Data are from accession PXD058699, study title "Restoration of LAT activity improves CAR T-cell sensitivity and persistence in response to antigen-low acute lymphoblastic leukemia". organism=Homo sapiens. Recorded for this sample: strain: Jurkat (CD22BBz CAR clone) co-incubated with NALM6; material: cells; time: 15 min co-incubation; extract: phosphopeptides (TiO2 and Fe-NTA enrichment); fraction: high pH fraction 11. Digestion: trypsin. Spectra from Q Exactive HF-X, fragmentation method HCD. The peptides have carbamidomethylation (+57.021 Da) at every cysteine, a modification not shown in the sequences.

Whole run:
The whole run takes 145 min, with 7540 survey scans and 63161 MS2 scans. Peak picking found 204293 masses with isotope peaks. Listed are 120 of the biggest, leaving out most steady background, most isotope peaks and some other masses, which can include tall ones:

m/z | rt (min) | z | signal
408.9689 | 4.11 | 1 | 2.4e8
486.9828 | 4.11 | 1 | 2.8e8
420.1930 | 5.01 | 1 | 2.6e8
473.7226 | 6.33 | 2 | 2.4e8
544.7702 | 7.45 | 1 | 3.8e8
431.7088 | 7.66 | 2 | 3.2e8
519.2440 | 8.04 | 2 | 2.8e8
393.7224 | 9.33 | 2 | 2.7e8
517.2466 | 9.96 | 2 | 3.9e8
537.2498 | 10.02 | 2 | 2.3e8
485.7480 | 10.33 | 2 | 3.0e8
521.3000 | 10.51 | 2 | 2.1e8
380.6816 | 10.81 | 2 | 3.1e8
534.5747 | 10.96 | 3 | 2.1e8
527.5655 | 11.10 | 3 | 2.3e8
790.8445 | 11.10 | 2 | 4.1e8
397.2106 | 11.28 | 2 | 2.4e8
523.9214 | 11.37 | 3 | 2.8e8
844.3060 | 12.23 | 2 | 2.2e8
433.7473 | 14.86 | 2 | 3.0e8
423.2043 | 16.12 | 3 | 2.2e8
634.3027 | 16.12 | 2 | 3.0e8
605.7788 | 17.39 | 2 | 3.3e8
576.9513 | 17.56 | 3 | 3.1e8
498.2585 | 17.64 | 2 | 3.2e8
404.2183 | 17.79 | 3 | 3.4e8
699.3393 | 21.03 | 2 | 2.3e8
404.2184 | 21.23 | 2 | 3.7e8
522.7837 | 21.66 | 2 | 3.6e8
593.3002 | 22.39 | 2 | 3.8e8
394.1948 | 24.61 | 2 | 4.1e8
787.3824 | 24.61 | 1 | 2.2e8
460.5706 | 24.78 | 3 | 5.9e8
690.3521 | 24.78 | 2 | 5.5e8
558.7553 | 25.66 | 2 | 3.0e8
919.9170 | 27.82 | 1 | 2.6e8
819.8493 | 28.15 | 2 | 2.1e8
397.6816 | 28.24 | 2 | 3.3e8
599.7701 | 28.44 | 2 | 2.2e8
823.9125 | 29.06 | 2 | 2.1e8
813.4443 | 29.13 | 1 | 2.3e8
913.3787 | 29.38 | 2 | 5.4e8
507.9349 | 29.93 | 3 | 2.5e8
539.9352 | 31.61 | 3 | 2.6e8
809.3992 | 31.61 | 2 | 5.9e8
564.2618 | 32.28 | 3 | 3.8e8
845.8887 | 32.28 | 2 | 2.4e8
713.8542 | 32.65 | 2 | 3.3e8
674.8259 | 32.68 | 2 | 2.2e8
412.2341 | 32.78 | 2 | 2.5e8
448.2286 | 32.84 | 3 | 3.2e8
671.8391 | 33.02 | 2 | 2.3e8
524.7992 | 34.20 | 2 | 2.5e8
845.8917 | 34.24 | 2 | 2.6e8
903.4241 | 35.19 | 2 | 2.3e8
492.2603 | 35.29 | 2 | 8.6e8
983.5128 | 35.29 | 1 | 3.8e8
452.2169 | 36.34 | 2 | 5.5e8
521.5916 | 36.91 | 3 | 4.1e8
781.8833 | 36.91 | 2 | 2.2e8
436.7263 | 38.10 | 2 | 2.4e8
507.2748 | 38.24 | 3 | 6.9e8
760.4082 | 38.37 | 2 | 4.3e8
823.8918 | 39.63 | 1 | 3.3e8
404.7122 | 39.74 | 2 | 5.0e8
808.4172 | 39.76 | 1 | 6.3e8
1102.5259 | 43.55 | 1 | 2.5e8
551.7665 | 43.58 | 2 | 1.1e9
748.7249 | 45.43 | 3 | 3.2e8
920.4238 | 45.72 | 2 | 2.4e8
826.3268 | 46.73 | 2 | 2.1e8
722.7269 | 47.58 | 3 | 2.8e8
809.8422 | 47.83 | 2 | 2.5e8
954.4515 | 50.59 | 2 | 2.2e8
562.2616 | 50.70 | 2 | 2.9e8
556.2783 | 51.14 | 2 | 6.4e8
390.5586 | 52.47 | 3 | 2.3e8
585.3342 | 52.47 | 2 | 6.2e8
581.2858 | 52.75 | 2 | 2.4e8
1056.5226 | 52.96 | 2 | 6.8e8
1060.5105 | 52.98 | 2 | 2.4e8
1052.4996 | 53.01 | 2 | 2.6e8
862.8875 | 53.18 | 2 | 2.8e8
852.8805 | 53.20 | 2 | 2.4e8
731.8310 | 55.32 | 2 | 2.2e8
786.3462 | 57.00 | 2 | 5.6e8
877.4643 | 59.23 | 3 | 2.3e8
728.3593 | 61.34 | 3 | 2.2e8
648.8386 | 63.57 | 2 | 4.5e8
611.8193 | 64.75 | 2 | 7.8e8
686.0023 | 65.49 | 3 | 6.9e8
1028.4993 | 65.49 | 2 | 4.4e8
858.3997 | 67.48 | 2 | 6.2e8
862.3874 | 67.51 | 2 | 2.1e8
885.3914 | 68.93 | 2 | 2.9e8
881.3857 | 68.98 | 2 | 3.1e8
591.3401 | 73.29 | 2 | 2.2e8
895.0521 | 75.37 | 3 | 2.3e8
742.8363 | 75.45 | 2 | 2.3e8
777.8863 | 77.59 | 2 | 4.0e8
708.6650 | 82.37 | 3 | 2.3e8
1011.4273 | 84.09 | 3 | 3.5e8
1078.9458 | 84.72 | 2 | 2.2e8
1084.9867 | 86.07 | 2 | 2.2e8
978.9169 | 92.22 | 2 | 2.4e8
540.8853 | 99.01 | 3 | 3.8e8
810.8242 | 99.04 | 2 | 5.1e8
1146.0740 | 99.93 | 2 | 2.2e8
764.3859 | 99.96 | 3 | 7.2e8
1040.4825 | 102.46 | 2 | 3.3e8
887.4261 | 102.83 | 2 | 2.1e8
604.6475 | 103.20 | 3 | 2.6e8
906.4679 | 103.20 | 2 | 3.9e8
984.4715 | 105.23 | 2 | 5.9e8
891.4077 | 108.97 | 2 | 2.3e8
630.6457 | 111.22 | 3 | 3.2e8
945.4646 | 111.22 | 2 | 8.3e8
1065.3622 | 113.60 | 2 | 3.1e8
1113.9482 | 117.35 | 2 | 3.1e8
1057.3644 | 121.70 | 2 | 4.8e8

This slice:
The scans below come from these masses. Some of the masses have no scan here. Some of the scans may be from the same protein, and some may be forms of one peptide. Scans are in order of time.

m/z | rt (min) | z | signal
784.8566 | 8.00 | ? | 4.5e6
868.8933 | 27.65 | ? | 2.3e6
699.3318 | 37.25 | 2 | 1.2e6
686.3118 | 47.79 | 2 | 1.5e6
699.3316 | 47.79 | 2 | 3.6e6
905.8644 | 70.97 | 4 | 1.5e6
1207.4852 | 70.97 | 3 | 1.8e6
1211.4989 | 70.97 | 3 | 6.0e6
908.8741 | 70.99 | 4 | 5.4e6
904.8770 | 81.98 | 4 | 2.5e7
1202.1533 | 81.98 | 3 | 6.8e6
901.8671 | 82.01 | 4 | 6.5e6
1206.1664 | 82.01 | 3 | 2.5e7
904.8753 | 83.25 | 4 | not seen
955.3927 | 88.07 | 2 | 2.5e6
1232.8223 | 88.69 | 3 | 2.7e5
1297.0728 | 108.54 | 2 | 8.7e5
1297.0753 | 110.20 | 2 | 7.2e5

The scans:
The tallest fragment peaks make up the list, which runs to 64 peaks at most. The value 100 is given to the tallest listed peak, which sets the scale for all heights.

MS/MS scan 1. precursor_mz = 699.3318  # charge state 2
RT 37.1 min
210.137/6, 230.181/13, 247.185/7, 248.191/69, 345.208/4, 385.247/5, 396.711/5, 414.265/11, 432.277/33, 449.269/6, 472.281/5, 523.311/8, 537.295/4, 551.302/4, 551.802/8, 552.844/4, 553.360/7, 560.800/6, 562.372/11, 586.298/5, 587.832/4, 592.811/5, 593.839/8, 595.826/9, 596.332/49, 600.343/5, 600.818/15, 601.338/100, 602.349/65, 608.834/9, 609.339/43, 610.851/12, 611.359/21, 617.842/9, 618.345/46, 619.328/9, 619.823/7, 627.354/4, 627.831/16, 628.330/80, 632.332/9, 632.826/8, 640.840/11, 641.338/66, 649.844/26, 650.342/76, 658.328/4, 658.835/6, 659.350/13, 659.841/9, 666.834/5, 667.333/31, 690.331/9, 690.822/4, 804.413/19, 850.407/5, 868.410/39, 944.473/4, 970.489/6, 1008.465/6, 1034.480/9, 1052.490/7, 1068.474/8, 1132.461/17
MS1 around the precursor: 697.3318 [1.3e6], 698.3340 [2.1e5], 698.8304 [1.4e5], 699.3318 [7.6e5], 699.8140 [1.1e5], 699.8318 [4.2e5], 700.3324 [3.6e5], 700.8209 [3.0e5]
Putative IDs:
* R(+6)GPSFM(ox)TS(ph)PSPK(+4) [moderate, 70%]
* R(+6)GPSFM(ox)T(ph)SPSPK(+4) [very low, 15%]
From: Claspin (CLSPN, Q9HAW4)
What each peak is (top candidate): [(248.19, "y2"), (432.28, "y4"), (551.30, "b5"), (230.18, "y2-H2O"), (414.27, "y4-H2O"), (602.35, "y6-H3PO4"), (868.41, "b8-H3PO4"), (1052.49, "b10-H3PO4"), (1132.46, "b10-H2O"), (523.31, "a5"), (650.34, "p-H3PO4²⁺"), (667.33, "p-CH4SO²⁺"), (690.33, "p-H2O²⁺"), (690.82, "p-NH3²⁺")]

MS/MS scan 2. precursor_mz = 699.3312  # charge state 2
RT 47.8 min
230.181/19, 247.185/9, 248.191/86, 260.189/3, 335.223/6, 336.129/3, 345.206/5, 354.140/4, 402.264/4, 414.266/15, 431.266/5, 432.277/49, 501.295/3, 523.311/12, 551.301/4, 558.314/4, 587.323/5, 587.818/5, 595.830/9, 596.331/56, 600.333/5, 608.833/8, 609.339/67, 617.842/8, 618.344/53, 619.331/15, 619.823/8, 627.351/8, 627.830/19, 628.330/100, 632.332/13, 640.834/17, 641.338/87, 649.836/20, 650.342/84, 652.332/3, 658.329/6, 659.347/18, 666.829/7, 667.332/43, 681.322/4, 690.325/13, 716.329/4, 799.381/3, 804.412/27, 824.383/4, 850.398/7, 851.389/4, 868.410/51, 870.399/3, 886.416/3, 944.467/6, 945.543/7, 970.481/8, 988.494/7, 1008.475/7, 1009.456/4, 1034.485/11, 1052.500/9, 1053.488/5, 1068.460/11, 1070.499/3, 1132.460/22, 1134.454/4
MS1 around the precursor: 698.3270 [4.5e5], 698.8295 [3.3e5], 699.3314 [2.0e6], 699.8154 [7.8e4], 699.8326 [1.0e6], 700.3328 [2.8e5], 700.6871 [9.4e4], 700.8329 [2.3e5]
Putative IDs:
* R(+6)GPSFM(ox)TS(ph)PSPK(+4) [moderate, 80%]
From: Claspin (CLSPN, Q9HAW4), if the peptide is right
What each peak is: [(248.19, "y2"), (335.22, "y3"), (432.28, "y4"), (551.30, "b5"), (799.38, "b7"), (230.18, "y2-H2O"), (414.27, "y4-H2O"), (501.30, "y5-H3PO4"), (681.32, "b6-NH3"), (868.41, "b8-H3PO4"), (1052.50, "b10-H3PO4"), (1132.46, "b10-H2O"), (523.31, "a5"), (650.34, "p-H3PO4²⁺"), (667.33, "p-CH4SO²⁺"), (690.33, "p-H2O²⁺")]

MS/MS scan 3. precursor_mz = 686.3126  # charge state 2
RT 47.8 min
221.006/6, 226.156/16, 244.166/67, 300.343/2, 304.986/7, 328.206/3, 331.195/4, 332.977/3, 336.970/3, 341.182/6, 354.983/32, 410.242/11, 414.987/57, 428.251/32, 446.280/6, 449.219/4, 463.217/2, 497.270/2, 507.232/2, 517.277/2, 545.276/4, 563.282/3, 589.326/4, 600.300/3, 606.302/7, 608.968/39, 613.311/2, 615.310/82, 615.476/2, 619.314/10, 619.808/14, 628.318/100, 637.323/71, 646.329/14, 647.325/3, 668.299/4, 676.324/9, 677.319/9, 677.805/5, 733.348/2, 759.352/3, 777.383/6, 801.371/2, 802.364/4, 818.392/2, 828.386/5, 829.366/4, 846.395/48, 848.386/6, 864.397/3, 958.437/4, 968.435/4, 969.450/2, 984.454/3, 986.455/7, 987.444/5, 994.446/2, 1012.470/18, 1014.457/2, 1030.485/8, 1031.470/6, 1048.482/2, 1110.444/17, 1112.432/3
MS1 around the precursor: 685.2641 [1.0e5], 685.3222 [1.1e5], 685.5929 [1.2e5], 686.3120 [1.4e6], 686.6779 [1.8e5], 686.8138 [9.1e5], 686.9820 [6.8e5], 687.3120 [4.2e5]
Putative IDs:
* RGPSFMTS(ph)PSPK [very high, 98%]
From: Claspin (CLSPN, Q9HAW4)
What each peak is: [(244.17, "y2"), (331.20, "y3"), (428.25, "y4"), (545.28, "b5"), (676.32, "b6"), (777.38, "b7"), (226.16, "y2-H2O"), (410.24, "y4-H2O"), (497.27, "y5-H3PO4"), (759.35, "b7-H2O"), (846.40, "b8-H3PO4"), (1030.49, "b10-H3PO4"), (1110.44, "b10-H2O"), (637.32, "p-H3PO4²⁺"), (677.81, "p-NH3²⁺")]

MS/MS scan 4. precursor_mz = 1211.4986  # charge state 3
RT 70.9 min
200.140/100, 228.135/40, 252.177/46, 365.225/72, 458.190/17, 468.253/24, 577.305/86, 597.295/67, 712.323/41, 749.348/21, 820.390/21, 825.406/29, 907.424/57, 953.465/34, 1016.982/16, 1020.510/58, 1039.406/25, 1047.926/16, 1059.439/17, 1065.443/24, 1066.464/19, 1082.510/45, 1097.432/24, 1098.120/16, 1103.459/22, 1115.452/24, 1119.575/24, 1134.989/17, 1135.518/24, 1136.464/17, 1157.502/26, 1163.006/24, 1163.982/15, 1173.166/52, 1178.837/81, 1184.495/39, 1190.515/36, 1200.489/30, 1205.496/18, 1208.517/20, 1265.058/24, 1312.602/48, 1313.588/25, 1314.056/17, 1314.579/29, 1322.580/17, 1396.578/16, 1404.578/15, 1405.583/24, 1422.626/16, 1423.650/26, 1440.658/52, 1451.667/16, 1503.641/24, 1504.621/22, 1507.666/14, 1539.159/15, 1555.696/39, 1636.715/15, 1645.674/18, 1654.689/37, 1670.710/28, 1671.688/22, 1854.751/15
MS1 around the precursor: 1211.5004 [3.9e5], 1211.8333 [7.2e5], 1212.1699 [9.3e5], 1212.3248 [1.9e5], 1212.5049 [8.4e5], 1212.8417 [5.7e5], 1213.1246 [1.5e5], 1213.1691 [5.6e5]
Putative IDs:
* NIDDASQM(ox)DLFHR(+6)DS(ph)DDDQTEEQLDESEAR(+6) [very high, 99%]
From: Claspin (CLSPN, Q9HAW4)
What each peak is: [(252.18, "y2"), (468.25, "y4"), (597.30, "y5"), (712.32, "y6"), (825.41, "y7"), (953.47, "y8"), (1082.51, "y9"), (1312.60, "y11"), (1440.66, "y12"), (1555.70, "y13"), (1670.71, "y14"), (1115.45, "y18²⁺"), (1314.06, "y21²⁺"), (1645.67, "y27²⁺"), (228.14, "b2"), (458.19, "b4"), (1039.41, "b17²⁺"), (1854.75, "y16-H3PO4"), (1066.46, "y18-H3PO4²⁺"), (1134.99, "y19-H3PO4²⁺"), (1208.52, "y20-H3PO4²⁺"), (1265.06, "y21-H3PO4²⁺"), (1322.58, "y22-H3PO4²⁺"), (1503.64, "y25-H3PO4²⁺"), (1539.16, "y26-H3PO4²⁺"), (1047.93, "b18-H3PO4²⁺"), (200.14, "a2"), (1178.84, "p-H3PO4³⁺"), (1205.50, "p-H2O³⁺")]

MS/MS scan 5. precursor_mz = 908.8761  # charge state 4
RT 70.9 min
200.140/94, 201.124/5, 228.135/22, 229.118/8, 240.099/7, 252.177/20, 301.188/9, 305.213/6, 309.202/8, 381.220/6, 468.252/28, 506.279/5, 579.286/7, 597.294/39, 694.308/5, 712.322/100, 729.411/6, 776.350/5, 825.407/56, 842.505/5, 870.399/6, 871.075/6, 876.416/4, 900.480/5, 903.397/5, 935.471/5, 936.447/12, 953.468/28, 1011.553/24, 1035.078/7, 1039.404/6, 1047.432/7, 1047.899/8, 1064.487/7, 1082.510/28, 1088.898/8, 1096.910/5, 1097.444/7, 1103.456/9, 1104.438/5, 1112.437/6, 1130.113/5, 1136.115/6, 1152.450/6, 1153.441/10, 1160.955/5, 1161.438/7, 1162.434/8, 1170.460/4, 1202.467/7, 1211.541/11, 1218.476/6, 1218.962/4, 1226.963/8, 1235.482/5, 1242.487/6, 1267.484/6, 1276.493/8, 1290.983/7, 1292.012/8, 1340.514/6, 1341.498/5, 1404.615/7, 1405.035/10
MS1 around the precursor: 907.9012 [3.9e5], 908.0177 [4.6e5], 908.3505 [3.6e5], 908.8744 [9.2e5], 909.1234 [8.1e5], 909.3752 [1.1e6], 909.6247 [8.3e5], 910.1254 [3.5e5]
Same neutral mass as scan 4, at another charge and at about the same time. A modification may sit on another residue here, which would move the fragments between the two sites. Shared peaks include scan 4's b17²⁺, y2, y4, y5, y6, y7, y8 and y9.
Putative IDs:
* NIDDAS(ph)QM(ox)DLFHR(+6)DSDDDQTEEQLDESEAR(+6) [low, 60%]
* NIDDASQM(ox)DLFHR(+6)DS(ph)DDDQTEEQLDESEAR(+6) [very low, 30%]
From: Claspin (CLSPN, Q9HAW4)
What each peak is (top candidate): [(252.18, "y2"), (381.22, "y3"), (468.25, "y4"), (597.29, "y5"), (712.32, "y6"), (825.41, "y7"), (953.47, "y8"), (1082.51, "y9"), (1211.54, "y10"), (1097.44, "y27³⁺"), (228.14, "b2"), (1039.40, "b17²⁺"), (1096.91, "b18²⁺"), (1160.96, "b19²⁺"), (1340.51, "b22²⁺"), (579.29, "y5-H2O"), (694.31, "y6-H2O"), (936.45, "y8-NH3"), (1202.47, "b20-H2O²⁺"), (1267.48, "b21-NH3²⁺"), (200.14, "a2"), (201.12, "int. ID-CO"), (229.12, "int. ID")]

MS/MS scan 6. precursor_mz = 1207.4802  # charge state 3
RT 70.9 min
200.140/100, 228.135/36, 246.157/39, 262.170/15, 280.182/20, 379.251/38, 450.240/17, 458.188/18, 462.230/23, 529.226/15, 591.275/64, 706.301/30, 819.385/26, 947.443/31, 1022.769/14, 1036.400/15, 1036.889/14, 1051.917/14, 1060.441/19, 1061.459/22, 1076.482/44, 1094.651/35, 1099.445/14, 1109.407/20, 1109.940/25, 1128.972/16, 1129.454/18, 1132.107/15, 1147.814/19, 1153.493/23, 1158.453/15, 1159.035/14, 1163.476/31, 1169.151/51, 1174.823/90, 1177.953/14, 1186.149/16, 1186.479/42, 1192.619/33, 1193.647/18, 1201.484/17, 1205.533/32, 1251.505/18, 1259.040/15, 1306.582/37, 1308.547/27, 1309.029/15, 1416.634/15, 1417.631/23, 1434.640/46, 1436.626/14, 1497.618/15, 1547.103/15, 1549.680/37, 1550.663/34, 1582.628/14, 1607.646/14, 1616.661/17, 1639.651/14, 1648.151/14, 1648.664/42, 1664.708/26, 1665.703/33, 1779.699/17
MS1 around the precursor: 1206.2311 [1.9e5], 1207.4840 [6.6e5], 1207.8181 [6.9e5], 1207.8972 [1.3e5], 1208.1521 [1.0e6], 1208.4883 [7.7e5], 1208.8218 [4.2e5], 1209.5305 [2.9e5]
Relative to scan 4, the neutral mass is about 12.06 Da lighter. Shared peaks include that scan's b2 and b4. Moved by the same mass, divided by the ion's charge: that scan's y27²⁺ to 1639.65.
Putative IDs:
* NIDDASQM(ox)DLFHRDS(ph)DDDQTEEQLDESEAR [very high, 99%]
From: Claspin (CLSPN, Q9HAW4)
What each peak is: [(246.16, "y2"), (462.23, "y4"), (591.28, "y5"), (706.30, "y6"), (819.39, "y7"), (947.44, "y8"), (1076.48, "y9"), (1205.53, "y10"), (1306.58, "y11"), (1434.64, "y12"), (1549.68, "y13"), (1664.71, "y14"), (1779.70, "y15"), (1177.95, "y19²⁺"), (1251.51, "y20²⁺"), (1639.65, "y27²⁺"), (228.14, "b2"), (458.19, "b4"), (529.23, "b5"), (1036.40, "b17²⁺"), (1416.63, "y12-H2O"), (1417.63, "y12-NH3"), (1060.44, "y18-H3PO4²⁺"), (1128.97, "y19-H3PO4²⁺"), (1259.04, "y21-H3PO4²⁺"), (1497.62, "y25-H3PO4²⁺"), (1607.65, "y27-CH4SO²⁺"), (1648.15, "y28-H3PO4²⁺"), (200.14, "a2"), (1174.82, "p-H3PO4³⁺"), (1186.15, "p-CH4SO³⁺"), (1201.48, "p-H2O³⁺"), (1186.48, "p-CH4SO³⁺ 13C"), (1648.66, "y28-H3PO4²⁺ 13C"), (1665.70, "y14 13C")]

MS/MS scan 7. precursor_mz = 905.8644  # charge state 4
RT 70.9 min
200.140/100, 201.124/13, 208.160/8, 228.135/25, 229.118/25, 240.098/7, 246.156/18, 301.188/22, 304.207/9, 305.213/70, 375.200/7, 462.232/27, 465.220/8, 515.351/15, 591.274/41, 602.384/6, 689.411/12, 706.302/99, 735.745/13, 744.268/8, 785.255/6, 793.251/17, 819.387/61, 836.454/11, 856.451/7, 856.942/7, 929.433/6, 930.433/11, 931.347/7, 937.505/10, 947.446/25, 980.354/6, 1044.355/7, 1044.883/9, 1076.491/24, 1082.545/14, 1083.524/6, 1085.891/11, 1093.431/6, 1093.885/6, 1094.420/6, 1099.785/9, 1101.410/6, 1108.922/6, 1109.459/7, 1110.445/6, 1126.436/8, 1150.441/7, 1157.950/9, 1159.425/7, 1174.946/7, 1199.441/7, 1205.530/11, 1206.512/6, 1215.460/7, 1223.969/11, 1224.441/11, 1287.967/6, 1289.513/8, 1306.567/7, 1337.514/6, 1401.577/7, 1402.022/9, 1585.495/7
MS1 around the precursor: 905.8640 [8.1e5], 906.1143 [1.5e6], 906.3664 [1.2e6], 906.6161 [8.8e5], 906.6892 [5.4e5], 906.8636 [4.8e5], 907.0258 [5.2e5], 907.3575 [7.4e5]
Same neutral mass as scan 6, in a different charge state and at about the same time. A modification may sit on another residue here, which would move the fragments between the two sites. Shared peaks include that scan's y2, y4, y5, y6, y7, y8, y9 and y10.
Putative IDs:
* NIDDAS(ph)QM(ox)DLFHRDSDDDQTEEQLDESEAR [moderate, 65%]
* NIDDASQM(ox)DLFHRDS(ph)DDDQTEEQLDESEAR [very low, 20%]
From: Claspin (CLSPN, Q9HAW4)
What each peak is (top candidate): [(246.16, "y2"), (375.20, "y3"), (462.23, "y4"), (591.27, "y5"), (706.30, "y6"), (819.39, "y7"), (947.45, "y8"), (1076.49, "y9"), (1205.53, "y10"), (1093.43, "y27³⁺"), (228.14, "b2"), (1199.44, "b10"), (929.43, "y8-H2O"), (465.22, "y8-H2O²⁺"), (200.14, "a2"), (201.12, "int. ID-CO"), (229.12, "int. ID")]

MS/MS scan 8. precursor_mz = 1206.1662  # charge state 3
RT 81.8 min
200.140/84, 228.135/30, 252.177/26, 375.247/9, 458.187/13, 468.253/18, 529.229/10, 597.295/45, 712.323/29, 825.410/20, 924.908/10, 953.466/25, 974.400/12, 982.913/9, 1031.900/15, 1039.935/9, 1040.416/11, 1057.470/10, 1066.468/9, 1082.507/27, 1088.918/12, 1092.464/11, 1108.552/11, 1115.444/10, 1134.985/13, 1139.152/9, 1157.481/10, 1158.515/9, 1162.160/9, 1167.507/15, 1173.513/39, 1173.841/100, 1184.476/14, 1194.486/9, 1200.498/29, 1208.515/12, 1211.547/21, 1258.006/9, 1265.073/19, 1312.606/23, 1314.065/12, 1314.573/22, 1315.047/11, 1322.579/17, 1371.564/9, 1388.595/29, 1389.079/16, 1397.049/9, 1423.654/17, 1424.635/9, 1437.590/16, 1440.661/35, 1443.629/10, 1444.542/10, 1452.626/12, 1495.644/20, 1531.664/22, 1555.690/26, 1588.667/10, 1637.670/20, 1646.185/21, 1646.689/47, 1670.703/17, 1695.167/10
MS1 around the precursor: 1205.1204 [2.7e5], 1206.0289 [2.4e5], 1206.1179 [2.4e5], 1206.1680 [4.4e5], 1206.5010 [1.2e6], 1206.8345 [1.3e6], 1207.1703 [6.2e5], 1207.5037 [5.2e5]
Against scan 4, this peptide measures about 16.00 Da lighter. The peaks in common include scan 4's y8, y9, y11, y12, y13, y14, y18²⁺ and y21²⁺. Shifted by that mass, divided by the ion's charge: that scan's y27²⁺ to 1637.67.
Putative IDs:
* NIDDASQMDLFHR(+6)DS(ph)DDDQTEEQLDESEAR(+6) [very high, 99%]
From: Claspin (CLSPN, Q9HAW4)
What each peak is: [(252.18, "y2"), (468.25, "y4"), (597.30, "y5"), (712.32, "y6"), (825.41, "y7"), (953.47, "y8"), (1082.51, "y9"), (1211.55, "y10"), (1312.61, "y11"), (1440.66, "y12"), (1555.69, "y13"), (1670.70, "y14"), (1115.44, "y18²⁺"), (1314.07, "y21²⁺"), (1371.56, "y22²⁺"), (1637.67, "y27²⁺"), (1695.17, "y28²⁺"), (228.14, "b2"), (458.19, "b4"), (529.23, "b5"), (1088.92, "b18²⁺"), (1423.65, "y12-NH3"), (1066.47, "y18-H3PO4²⁺"), (1134.99, "y19-H3PO4²⁺"), (1208.52, "y20-H3PO4²⁺"), (1265.07, "y21-H3PO4²⁺"), (1322.58, "y22-H3PO4²⁺"), (1495.64, "y25-H3PO4²⁺"), (1588.67, "y27-H3PO4²⁺"), (1646.19, "y28-H3PO4²⁺"), (924.91, "b16-H3PO4²⁺"), (1039.94, "b18-H3PO4²⁺"), (200.14, "a2"), (1173.51, "p-H3PO4³⁺"), (1200.50, "p-NH3³⁺"), (1173.84, "p-H3PO4³⁺ 13C"), (1314.57, "y21²⁺ 13C"), (1646.69, "y28-H3PO4²⁺ 13C")]

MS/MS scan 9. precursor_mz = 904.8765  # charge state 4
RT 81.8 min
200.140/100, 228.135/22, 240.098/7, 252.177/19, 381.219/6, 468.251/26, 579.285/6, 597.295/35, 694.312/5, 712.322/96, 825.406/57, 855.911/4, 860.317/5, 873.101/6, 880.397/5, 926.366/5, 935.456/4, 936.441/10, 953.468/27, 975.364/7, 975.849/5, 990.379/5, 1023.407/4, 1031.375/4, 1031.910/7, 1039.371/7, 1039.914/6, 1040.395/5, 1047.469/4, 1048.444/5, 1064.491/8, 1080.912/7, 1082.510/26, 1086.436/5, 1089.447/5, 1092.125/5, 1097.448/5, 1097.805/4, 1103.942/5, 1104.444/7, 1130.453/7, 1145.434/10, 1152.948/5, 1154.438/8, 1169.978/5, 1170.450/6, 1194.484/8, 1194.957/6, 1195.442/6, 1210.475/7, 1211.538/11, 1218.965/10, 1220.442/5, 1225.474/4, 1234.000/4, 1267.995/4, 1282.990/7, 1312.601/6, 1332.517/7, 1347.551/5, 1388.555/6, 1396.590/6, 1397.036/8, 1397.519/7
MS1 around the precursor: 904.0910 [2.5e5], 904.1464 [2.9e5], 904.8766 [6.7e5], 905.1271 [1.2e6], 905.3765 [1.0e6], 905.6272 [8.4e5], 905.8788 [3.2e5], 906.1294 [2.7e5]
The same neutral mass as scan 8, at another charge and at about the same time. A modification may sit on another residue here, which would move the fragments between the two sites. Shared peaks include that scan's y4, y5, y6, y7, y8, y9, y10 and y11.
Putative IDs:
* NIDDAS(ph)QMDLFHR(+6)DSDDDQTEEQLDESEAR(+6) [low, 55%]
* NIDDASQMDLFHR(+6)DS(ph)DDDQTEEQLDESEAR(+6) [very low, 30%]
From: Claspin (CLSPN, Q9HAW4)
What each peak is (top candidate): [(252.18, "y2"), (381.22, "y3"), (468.25, "y4"), (597.30, "y5"), (712.32, "y6"), (825.41, "y7"), (953.47, "y8"), (1082.51, "y9"), (1211.54, "y10"), (1312.60, "y11"), (1092.13, "y27³⁺"), (1130.45, "y28³⁺"), (228.14, "b2"), (1152.95, "b19²⁺"), (1268.00, "b21²⁺"), (1332.52, "b22²⁺"), (579.29, "y5-H2O"), (694.31, "y6-H2O"), (935.46, "y8-H2O"), (936.44, "y8-NH3"), (1064.49, "y9-H2O"), (1194.96, "b20-NH3²⁺"), (1347.55, "b23-H3PO4²⁺"), (200.14, "a2")]

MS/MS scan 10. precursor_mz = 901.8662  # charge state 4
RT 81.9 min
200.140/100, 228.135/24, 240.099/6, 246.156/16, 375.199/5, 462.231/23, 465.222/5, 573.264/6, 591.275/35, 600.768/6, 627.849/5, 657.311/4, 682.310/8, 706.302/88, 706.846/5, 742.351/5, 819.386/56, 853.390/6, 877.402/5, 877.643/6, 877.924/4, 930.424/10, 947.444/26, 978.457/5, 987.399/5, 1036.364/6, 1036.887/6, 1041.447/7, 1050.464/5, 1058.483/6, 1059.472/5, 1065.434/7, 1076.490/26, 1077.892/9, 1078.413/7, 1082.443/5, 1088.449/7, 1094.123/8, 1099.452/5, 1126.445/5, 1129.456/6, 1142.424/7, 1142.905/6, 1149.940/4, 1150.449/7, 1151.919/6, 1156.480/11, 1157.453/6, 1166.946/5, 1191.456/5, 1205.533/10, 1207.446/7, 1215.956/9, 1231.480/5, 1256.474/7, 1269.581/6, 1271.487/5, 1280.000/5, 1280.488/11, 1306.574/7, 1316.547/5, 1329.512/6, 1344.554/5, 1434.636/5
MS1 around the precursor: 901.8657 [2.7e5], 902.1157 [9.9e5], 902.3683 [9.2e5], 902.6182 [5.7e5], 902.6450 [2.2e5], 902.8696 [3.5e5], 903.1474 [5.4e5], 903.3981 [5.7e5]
Putative IDs:
* NIDDASQMDLFHRDS(ph)DDDQTEEQLDESEAR [low, 45%]
* NIDDAS(ph)QMDLFHRDSDDDQTEEQLDESEAR [low, 40%]
From: Claspin (CLSPN, Q9HAW4)
What each peak is (top candidate): [(246.16, "y2"), (375.20, "y3"), (462.23, "y4"), (591.28, "y5"), (706.30, "y6"), (819.39, "y7"), (947.44, "y8"), (1076.49, "y9"), (1205.53, "y10"), (1306.57, "y11"), (1434.64, "y12"), (1126.45, "y28³⁺"), (228.14, "b2"), (1149.94, "b19²⁺"), (1329.51, "b22²⁺"), (573.26, "y5-H2O"), (930.42, "y8-NH3"), (465.22, "y8-H2O²⁺"), (1058.48, "y9-H2O"), (1316.55, "y22-H3PO4²⁺"), (1191.46, "b20-H2O²⁺"), (1256.47, "b21-NH3²⁺"), (1344.55, "b23-H3PO4²⁺"), (200.14, "a2"), (1150.45, "b19²⁺ 13C")]

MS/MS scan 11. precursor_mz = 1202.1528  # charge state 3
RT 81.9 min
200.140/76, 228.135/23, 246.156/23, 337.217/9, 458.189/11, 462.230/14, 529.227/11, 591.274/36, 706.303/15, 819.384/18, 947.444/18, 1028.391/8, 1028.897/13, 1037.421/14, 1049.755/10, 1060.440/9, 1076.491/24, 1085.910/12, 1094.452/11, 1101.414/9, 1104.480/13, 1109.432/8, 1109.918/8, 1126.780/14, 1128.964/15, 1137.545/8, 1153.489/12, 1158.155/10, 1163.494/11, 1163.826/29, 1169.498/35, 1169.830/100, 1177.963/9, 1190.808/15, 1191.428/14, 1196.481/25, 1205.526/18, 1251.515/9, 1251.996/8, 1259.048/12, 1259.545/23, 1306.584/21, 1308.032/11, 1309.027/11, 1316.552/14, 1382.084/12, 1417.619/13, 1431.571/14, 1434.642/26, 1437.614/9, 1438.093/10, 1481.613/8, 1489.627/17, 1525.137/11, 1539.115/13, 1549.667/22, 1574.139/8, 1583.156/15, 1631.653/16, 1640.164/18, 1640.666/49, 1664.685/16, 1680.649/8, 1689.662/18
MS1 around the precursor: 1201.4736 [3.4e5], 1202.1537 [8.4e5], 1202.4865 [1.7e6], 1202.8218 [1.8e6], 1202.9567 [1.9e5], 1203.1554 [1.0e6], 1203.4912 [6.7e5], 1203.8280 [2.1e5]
Compared with scan 8, this peptide measures about 12.04 Da lighter. The peaks in common include scan 8's b2, b4 and b5. Shifted by that mass, divided by the ion's charge: that scan's y18²⁺ to 1109.43, y21²⁺ to 1308.03, y27²⁺ to 1631.65.
Putative IDs:
* NIDDASQMDLFHRDS(ph)DDDQTEEQLDESEAR [very high, 99%]
From: Claspin (CLSPN, Q9HAW4)
What each peak is: [(246.16, "y2"), (462.23, "y4"), (591.27, "y5"), (706.30, "y6"), (819.38, "y7"), (947.44, "y8"), (1076.49, "y9"), (1205.53, "y10"), (1306.58, "y11"), (1434.64, "y12"), (1549.67, "y13"), (1664.69, "y14"), (1109.43, "y18²⁺"), (1177.96, "y19²⁺"), (1308.03, "y21²⁺"), (1574.14, "y26²⁺"), (1631.65, "y27²⁺"), (228.14, "b2"), (458.19, "b4"), (529.23, "b5"), (1028.39, "b17²⁺"), (1085.91, "b18²⁺"), (1417.62, "y12-NH3"), (1060.44, "y18-H3PO4²⁺"), (1128.96, "y19-H3PO4²⁺"), (1259.05, "y21-H3PO4²⁺"), (1316.55, "y22-H3PO4²⁺"), (1382.08, "y23-H3PO4²⁺"), (1489.63, "y25-H3PO4²⁺"), (1525.14, "y26-H3PO4²⁺"), (1640.16, "y28-H3PO4²⁺"), (1680.65, "y28-NH3²⁺"), (200.14, "a2"), (1169.50, "p-H3PO4³⁺"), (1196.48, "p-NH3³⁺"), (1028.90, "b17²⁺ 13C"), (1169.83, "p-H3PO4³⁺ 13C"), (1259.55, "y21-H3PO4²⁺ 13C"), (1640.67, "y28-H3PO4²⁺ 13C")]

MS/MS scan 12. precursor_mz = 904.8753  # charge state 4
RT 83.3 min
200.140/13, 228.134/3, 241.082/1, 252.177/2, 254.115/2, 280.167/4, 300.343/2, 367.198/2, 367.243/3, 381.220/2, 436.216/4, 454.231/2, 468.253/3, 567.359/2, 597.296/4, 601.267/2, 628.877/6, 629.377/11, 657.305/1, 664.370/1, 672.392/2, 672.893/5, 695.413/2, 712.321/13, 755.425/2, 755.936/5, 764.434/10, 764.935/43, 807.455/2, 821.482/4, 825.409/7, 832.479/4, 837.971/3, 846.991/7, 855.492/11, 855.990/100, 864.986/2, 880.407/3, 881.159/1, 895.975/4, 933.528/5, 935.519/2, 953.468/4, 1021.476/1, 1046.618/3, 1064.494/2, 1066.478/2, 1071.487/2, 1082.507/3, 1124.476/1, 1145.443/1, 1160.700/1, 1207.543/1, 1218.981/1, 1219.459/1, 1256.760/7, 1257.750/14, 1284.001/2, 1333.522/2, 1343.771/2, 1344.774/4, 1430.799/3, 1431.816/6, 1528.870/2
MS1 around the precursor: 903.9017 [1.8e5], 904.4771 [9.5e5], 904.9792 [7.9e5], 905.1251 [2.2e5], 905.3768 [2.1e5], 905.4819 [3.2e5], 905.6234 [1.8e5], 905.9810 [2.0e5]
Putative IDs:
* NIDDAS(ph)QMDLFHR(+6)DSDDDQTEEQLDESEAR(+6) [low, 45%]
* NIDDASQMDLFHR(+6)DS(ph)DDDQTEEQLDESEAR(+6) [very low, 30%]
* NIDDASQMDLFHR(+6)DSDDDQT(ph)EEQLDESEAR(+6) [very low, 15%]
From: Claspin (CLSPN, Q9HAW4)
What each peak is (top candidate): [(252.18, "y2"), (381.22, "y3"), (468.25, "y4"), (597.30, "y5"), (712.32, "y6"), (825.41, "y7"), (953.47, "y8"), (1082.51, "y9"), (228.13, "b2"), (1064.49, "y9-H2O"), (200.14, "a2")]

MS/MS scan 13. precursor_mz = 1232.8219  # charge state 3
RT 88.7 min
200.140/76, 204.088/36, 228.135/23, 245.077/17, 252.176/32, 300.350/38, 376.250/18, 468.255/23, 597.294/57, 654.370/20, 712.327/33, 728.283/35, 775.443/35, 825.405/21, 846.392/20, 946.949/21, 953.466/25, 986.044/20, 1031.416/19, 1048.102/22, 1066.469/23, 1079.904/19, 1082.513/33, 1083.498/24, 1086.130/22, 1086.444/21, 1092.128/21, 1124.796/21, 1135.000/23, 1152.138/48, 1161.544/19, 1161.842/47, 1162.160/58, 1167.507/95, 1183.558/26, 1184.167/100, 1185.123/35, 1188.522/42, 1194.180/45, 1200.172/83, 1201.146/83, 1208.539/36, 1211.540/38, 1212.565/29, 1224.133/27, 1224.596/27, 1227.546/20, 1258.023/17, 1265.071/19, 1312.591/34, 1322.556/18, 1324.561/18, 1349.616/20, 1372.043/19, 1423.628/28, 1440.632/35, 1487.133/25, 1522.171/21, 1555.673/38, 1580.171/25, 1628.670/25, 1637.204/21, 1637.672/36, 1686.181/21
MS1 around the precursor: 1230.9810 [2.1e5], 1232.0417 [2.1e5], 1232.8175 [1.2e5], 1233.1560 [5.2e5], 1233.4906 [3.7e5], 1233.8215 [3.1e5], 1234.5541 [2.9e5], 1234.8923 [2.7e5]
Against scan 8, this peptide measures about 79.97 Da heavier. Shared peaks include scan 8's y6, y7, y8, y9, y10, y11, y12 and y13.
Putative IDs:
* NIDDAS(ph)QMDLFHR(+6)DS(ph)DDDQTEEQLDESEAR(+6) [very high, 98%]
From: Claspin (CLSPN, Q9HAW4)
What each peak is: [(252.18, "y2"), (468.26, "y4"), (597.29, "y5"), (712.33, "y6"), (825.41, "y7"), (953.47, "y8"), (1082.51, "y9"), (1211.54, "y10"), (1312.59, "y11"), (1440.63, "y12"), (1555.67, "y13"), (228.14, "b2"), (1423.63, "y12-NH3"), (1066.47, "y18-H3PO4²⁺"), (1135.00, "y19-H3PO4²⁺"), (1208.54, "y20-H3PO4²⁺"), (1265.07, "y21-H3PO4²⁺"), (1322.56, "y22-H3PO4²⁺"), (1628.67, "y27-H3PO4²⁺"), (1686.18, "y28-H3PO4²⁺"), (1079.90, "b18-H3PO4²⁺"), (200.14, "a2"), (1200.17, "p-H3PO4³⁺")]

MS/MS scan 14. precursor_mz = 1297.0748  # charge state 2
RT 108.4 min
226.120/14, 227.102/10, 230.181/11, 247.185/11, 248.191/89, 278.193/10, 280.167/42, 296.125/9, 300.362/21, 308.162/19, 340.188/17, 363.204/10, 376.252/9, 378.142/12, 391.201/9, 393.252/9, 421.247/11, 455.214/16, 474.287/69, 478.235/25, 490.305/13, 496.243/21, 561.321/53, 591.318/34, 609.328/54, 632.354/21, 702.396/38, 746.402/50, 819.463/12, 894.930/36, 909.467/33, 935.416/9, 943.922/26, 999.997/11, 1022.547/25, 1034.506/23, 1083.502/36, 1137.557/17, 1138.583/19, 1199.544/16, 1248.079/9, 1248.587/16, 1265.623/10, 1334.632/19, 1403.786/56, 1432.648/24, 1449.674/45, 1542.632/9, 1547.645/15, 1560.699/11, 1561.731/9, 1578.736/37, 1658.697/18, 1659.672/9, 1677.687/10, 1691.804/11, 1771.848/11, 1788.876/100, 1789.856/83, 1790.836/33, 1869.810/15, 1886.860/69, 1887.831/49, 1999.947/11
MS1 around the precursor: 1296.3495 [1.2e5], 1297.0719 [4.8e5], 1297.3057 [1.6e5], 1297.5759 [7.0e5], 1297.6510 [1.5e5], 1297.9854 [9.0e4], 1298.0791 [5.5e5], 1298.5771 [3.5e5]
Putative IDs:
* LSEPS(ph)LPIEDS(ph)QDLYNASPEPK(+4) [moderate, 70%]
* LS(ph)EPSLPIEDS(ph)QDLYNASPEPK(+4) [very low, 25%]
From: Claspin (CLSPN, Q9HAW4)
What each peak is (top candidate): [(248.19, "y2"), (474.29, "y4"), (561.32, "y5"), (632.35, "y6"), (746.40, "y7"), (909.47, "y8"), (1022.55, "y9"), (1137.56, "y10"), (1265.62, "y11"), (1432.65, "y12"), (1547.65, "y13"), (1886.86, "y16"), (943.92, "y16²⁺"), (1999.95, "y17"), (230.18, "y2-H2O"), (1248.59, "y11-NH3"), (1334.63, "y12-H3PO4"), (1449.67, "y13-H3PO4"), (1578.74, "y14-H3PO4"), (1658.70, "y14-H2O"), (1659.67, "y14-NH3"), (1691.80, "y15-H3PO4"), (1788.88, "y16-H3PO4"), (1869.81, "y16-NH3"), (894.93, "y16-H3PO4²⁺"), (935.42, "y16-NH3²⁺"), (1083.50, "y19-H3PO4²⁺"), (496.24, "b5-H3PO4"), (609.33, "b6-H3PO4"), (819.46, "b8-H3PO4"), (1248.08, "p-H3PO4²⁺"), (227.10, "int. EP"), (340.19, "int. PIE"), (378.14, "int. PS(ph)L"), (391.20, "int. LYN"), (455.21, "int. PIED")]

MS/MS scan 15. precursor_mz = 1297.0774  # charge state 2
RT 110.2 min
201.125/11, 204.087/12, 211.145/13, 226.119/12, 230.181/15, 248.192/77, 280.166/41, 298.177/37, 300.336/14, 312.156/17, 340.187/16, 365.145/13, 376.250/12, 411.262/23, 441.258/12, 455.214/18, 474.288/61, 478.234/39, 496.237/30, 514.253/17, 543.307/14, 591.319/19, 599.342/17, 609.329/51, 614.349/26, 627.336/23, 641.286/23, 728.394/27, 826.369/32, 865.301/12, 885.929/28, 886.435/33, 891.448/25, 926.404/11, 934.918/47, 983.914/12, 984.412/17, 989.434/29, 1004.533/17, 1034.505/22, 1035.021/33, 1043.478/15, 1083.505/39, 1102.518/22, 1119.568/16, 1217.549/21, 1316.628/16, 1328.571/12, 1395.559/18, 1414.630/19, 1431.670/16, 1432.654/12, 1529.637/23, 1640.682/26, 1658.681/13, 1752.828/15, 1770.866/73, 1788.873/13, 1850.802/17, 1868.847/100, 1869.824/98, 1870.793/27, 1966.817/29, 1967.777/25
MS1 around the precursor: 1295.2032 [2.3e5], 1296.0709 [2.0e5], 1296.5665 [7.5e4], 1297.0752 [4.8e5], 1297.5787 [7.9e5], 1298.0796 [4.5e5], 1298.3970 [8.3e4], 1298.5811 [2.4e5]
Putative IDs:
* LSEPSLPIEDS(ph)QDLYNAS(ph)PEPK(+4) [very high, 99%]
From: Claspin (CLSPN, Q9HAW4)
What each peak is: [(248.19, "y2"), (474.29, "y4"), (641.29, "y5"), (826.37, "y7"), (989.43, "y8"), (1102.52, "y9"), (1217.55, "y10"), (1966.82, "y16"), (983.91, "y16²⁺"), (201.13, "b2"), (514.25, "b5"), (627.34, "b6"), (230.18, "y2-H2O"), (543.31, "y5-H3PO4"), (614.35, "y6-H3PO4"), (728.39, "y7-H3PO4"), (891.45, "y8-H3PO4"), (1004.53, "y9-H3PO4"), (1119.57, "y10-H3PO4"), (1328.57, "y11-NH3"), (1414.63, "y12-H3PO4"), (1658.68, "y14-H3PO4"), (1868.85, "y16-H3PO4"), (934.92, "y16-H3PO4²⁺"), (1083.51, "y19-H3PO4²⁺"), (312.16, "b3-H2O"), (496.24, "b5-H2O"), (609.33, "b6-H2O"), (599.34, "a6"), (211.15, "int. LP"), (280.17, "int. PSL-H2O"), (298.18, "int. PSL"), (340.19, "int. PIE"), (411.26, "int. SLPI"), (455.21, "int. PIED"), (984.41, "y16²⁺ 13C")]

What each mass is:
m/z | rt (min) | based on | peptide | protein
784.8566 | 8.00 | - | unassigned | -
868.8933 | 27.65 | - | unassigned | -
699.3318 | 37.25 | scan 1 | R(+6)GPSFM(ox)TS(ph)PSPK(+4) (site uncertain) | CLSPN
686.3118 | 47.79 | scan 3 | RGPSFMTS(ph)PSPK | CLSPN
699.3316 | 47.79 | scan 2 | R(+6)GPSFM(ox)TS(ph)PSPK(+4) (uncertain) | CLSPN, if the peptide is right
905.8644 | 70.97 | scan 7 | NIDDAS(ph)QM(ox)DLFHRDSDDDQTEEQLDESEAR (site uncertain) | CLSPN
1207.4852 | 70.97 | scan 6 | NIDDASQM(ox)DLFHRDS(ph)DDDQTEEQLDESEAR | CLSPN
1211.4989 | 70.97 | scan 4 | NIDDASQM(ox)DLFHR(+6)DS(ph)DDDQTEEQLDESEAR(+6) | CLSPN
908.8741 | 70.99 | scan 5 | NIDDAS(ph)QM(ox)DLFHR(+6)DSDDDQTEEQLDESEAR(+6) (site uncertain) | CLSPN
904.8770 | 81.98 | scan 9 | NIDDAS(ph)QMDLFHR(+6)DSDDDQTEEQLDESEAR(+6) (site uncertain) | CLSPN
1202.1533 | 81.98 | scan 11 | NIDDASQMDLFHRDS(ph)DDDQTEEQLDESEAR | CLSPN
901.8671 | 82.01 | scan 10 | NIDDASQMDLFHRDS(ph)DDDQTEEQLDESEAR (site uncertain) | CLSPN
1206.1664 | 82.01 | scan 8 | NIDDASQMDLFHR(+6)DS(ph)DDDQTEEQLDESEAR(+6) | CLSPN
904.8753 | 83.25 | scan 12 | NIDDAS(ph)QMDLFHR(+6)DSDDDQTEEQLDESEAR(+6) (site uncertain) | CLSPN
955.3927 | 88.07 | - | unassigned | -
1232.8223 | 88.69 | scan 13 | NIDDAS(ph)QMDLFHR(+6)DS(ph)DDDQTEEQLDESEAR(+6) | CLSPN
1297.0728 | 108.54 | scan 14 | LSEPS(ph)LPIEDS(ph)QDLYNASPEPK(+4) (site uncertain) | CLSPN
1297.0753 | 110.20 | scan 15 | LSEPSLPIEDS(ph)QDLYNAS(ph)PEPK(+4) | CLSPN

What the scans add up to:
- Scans 1, 3, 4, 5, 6, 7, 8, 9, 10, 11, 12, 13, 14 and 15: 3 peptides of Claspin (CLSPN, Q9HAW4). These scans cover residues 829-850, 1142-1171 and 1307-1318 of its 1339 residues. Scan 2 may belong here too.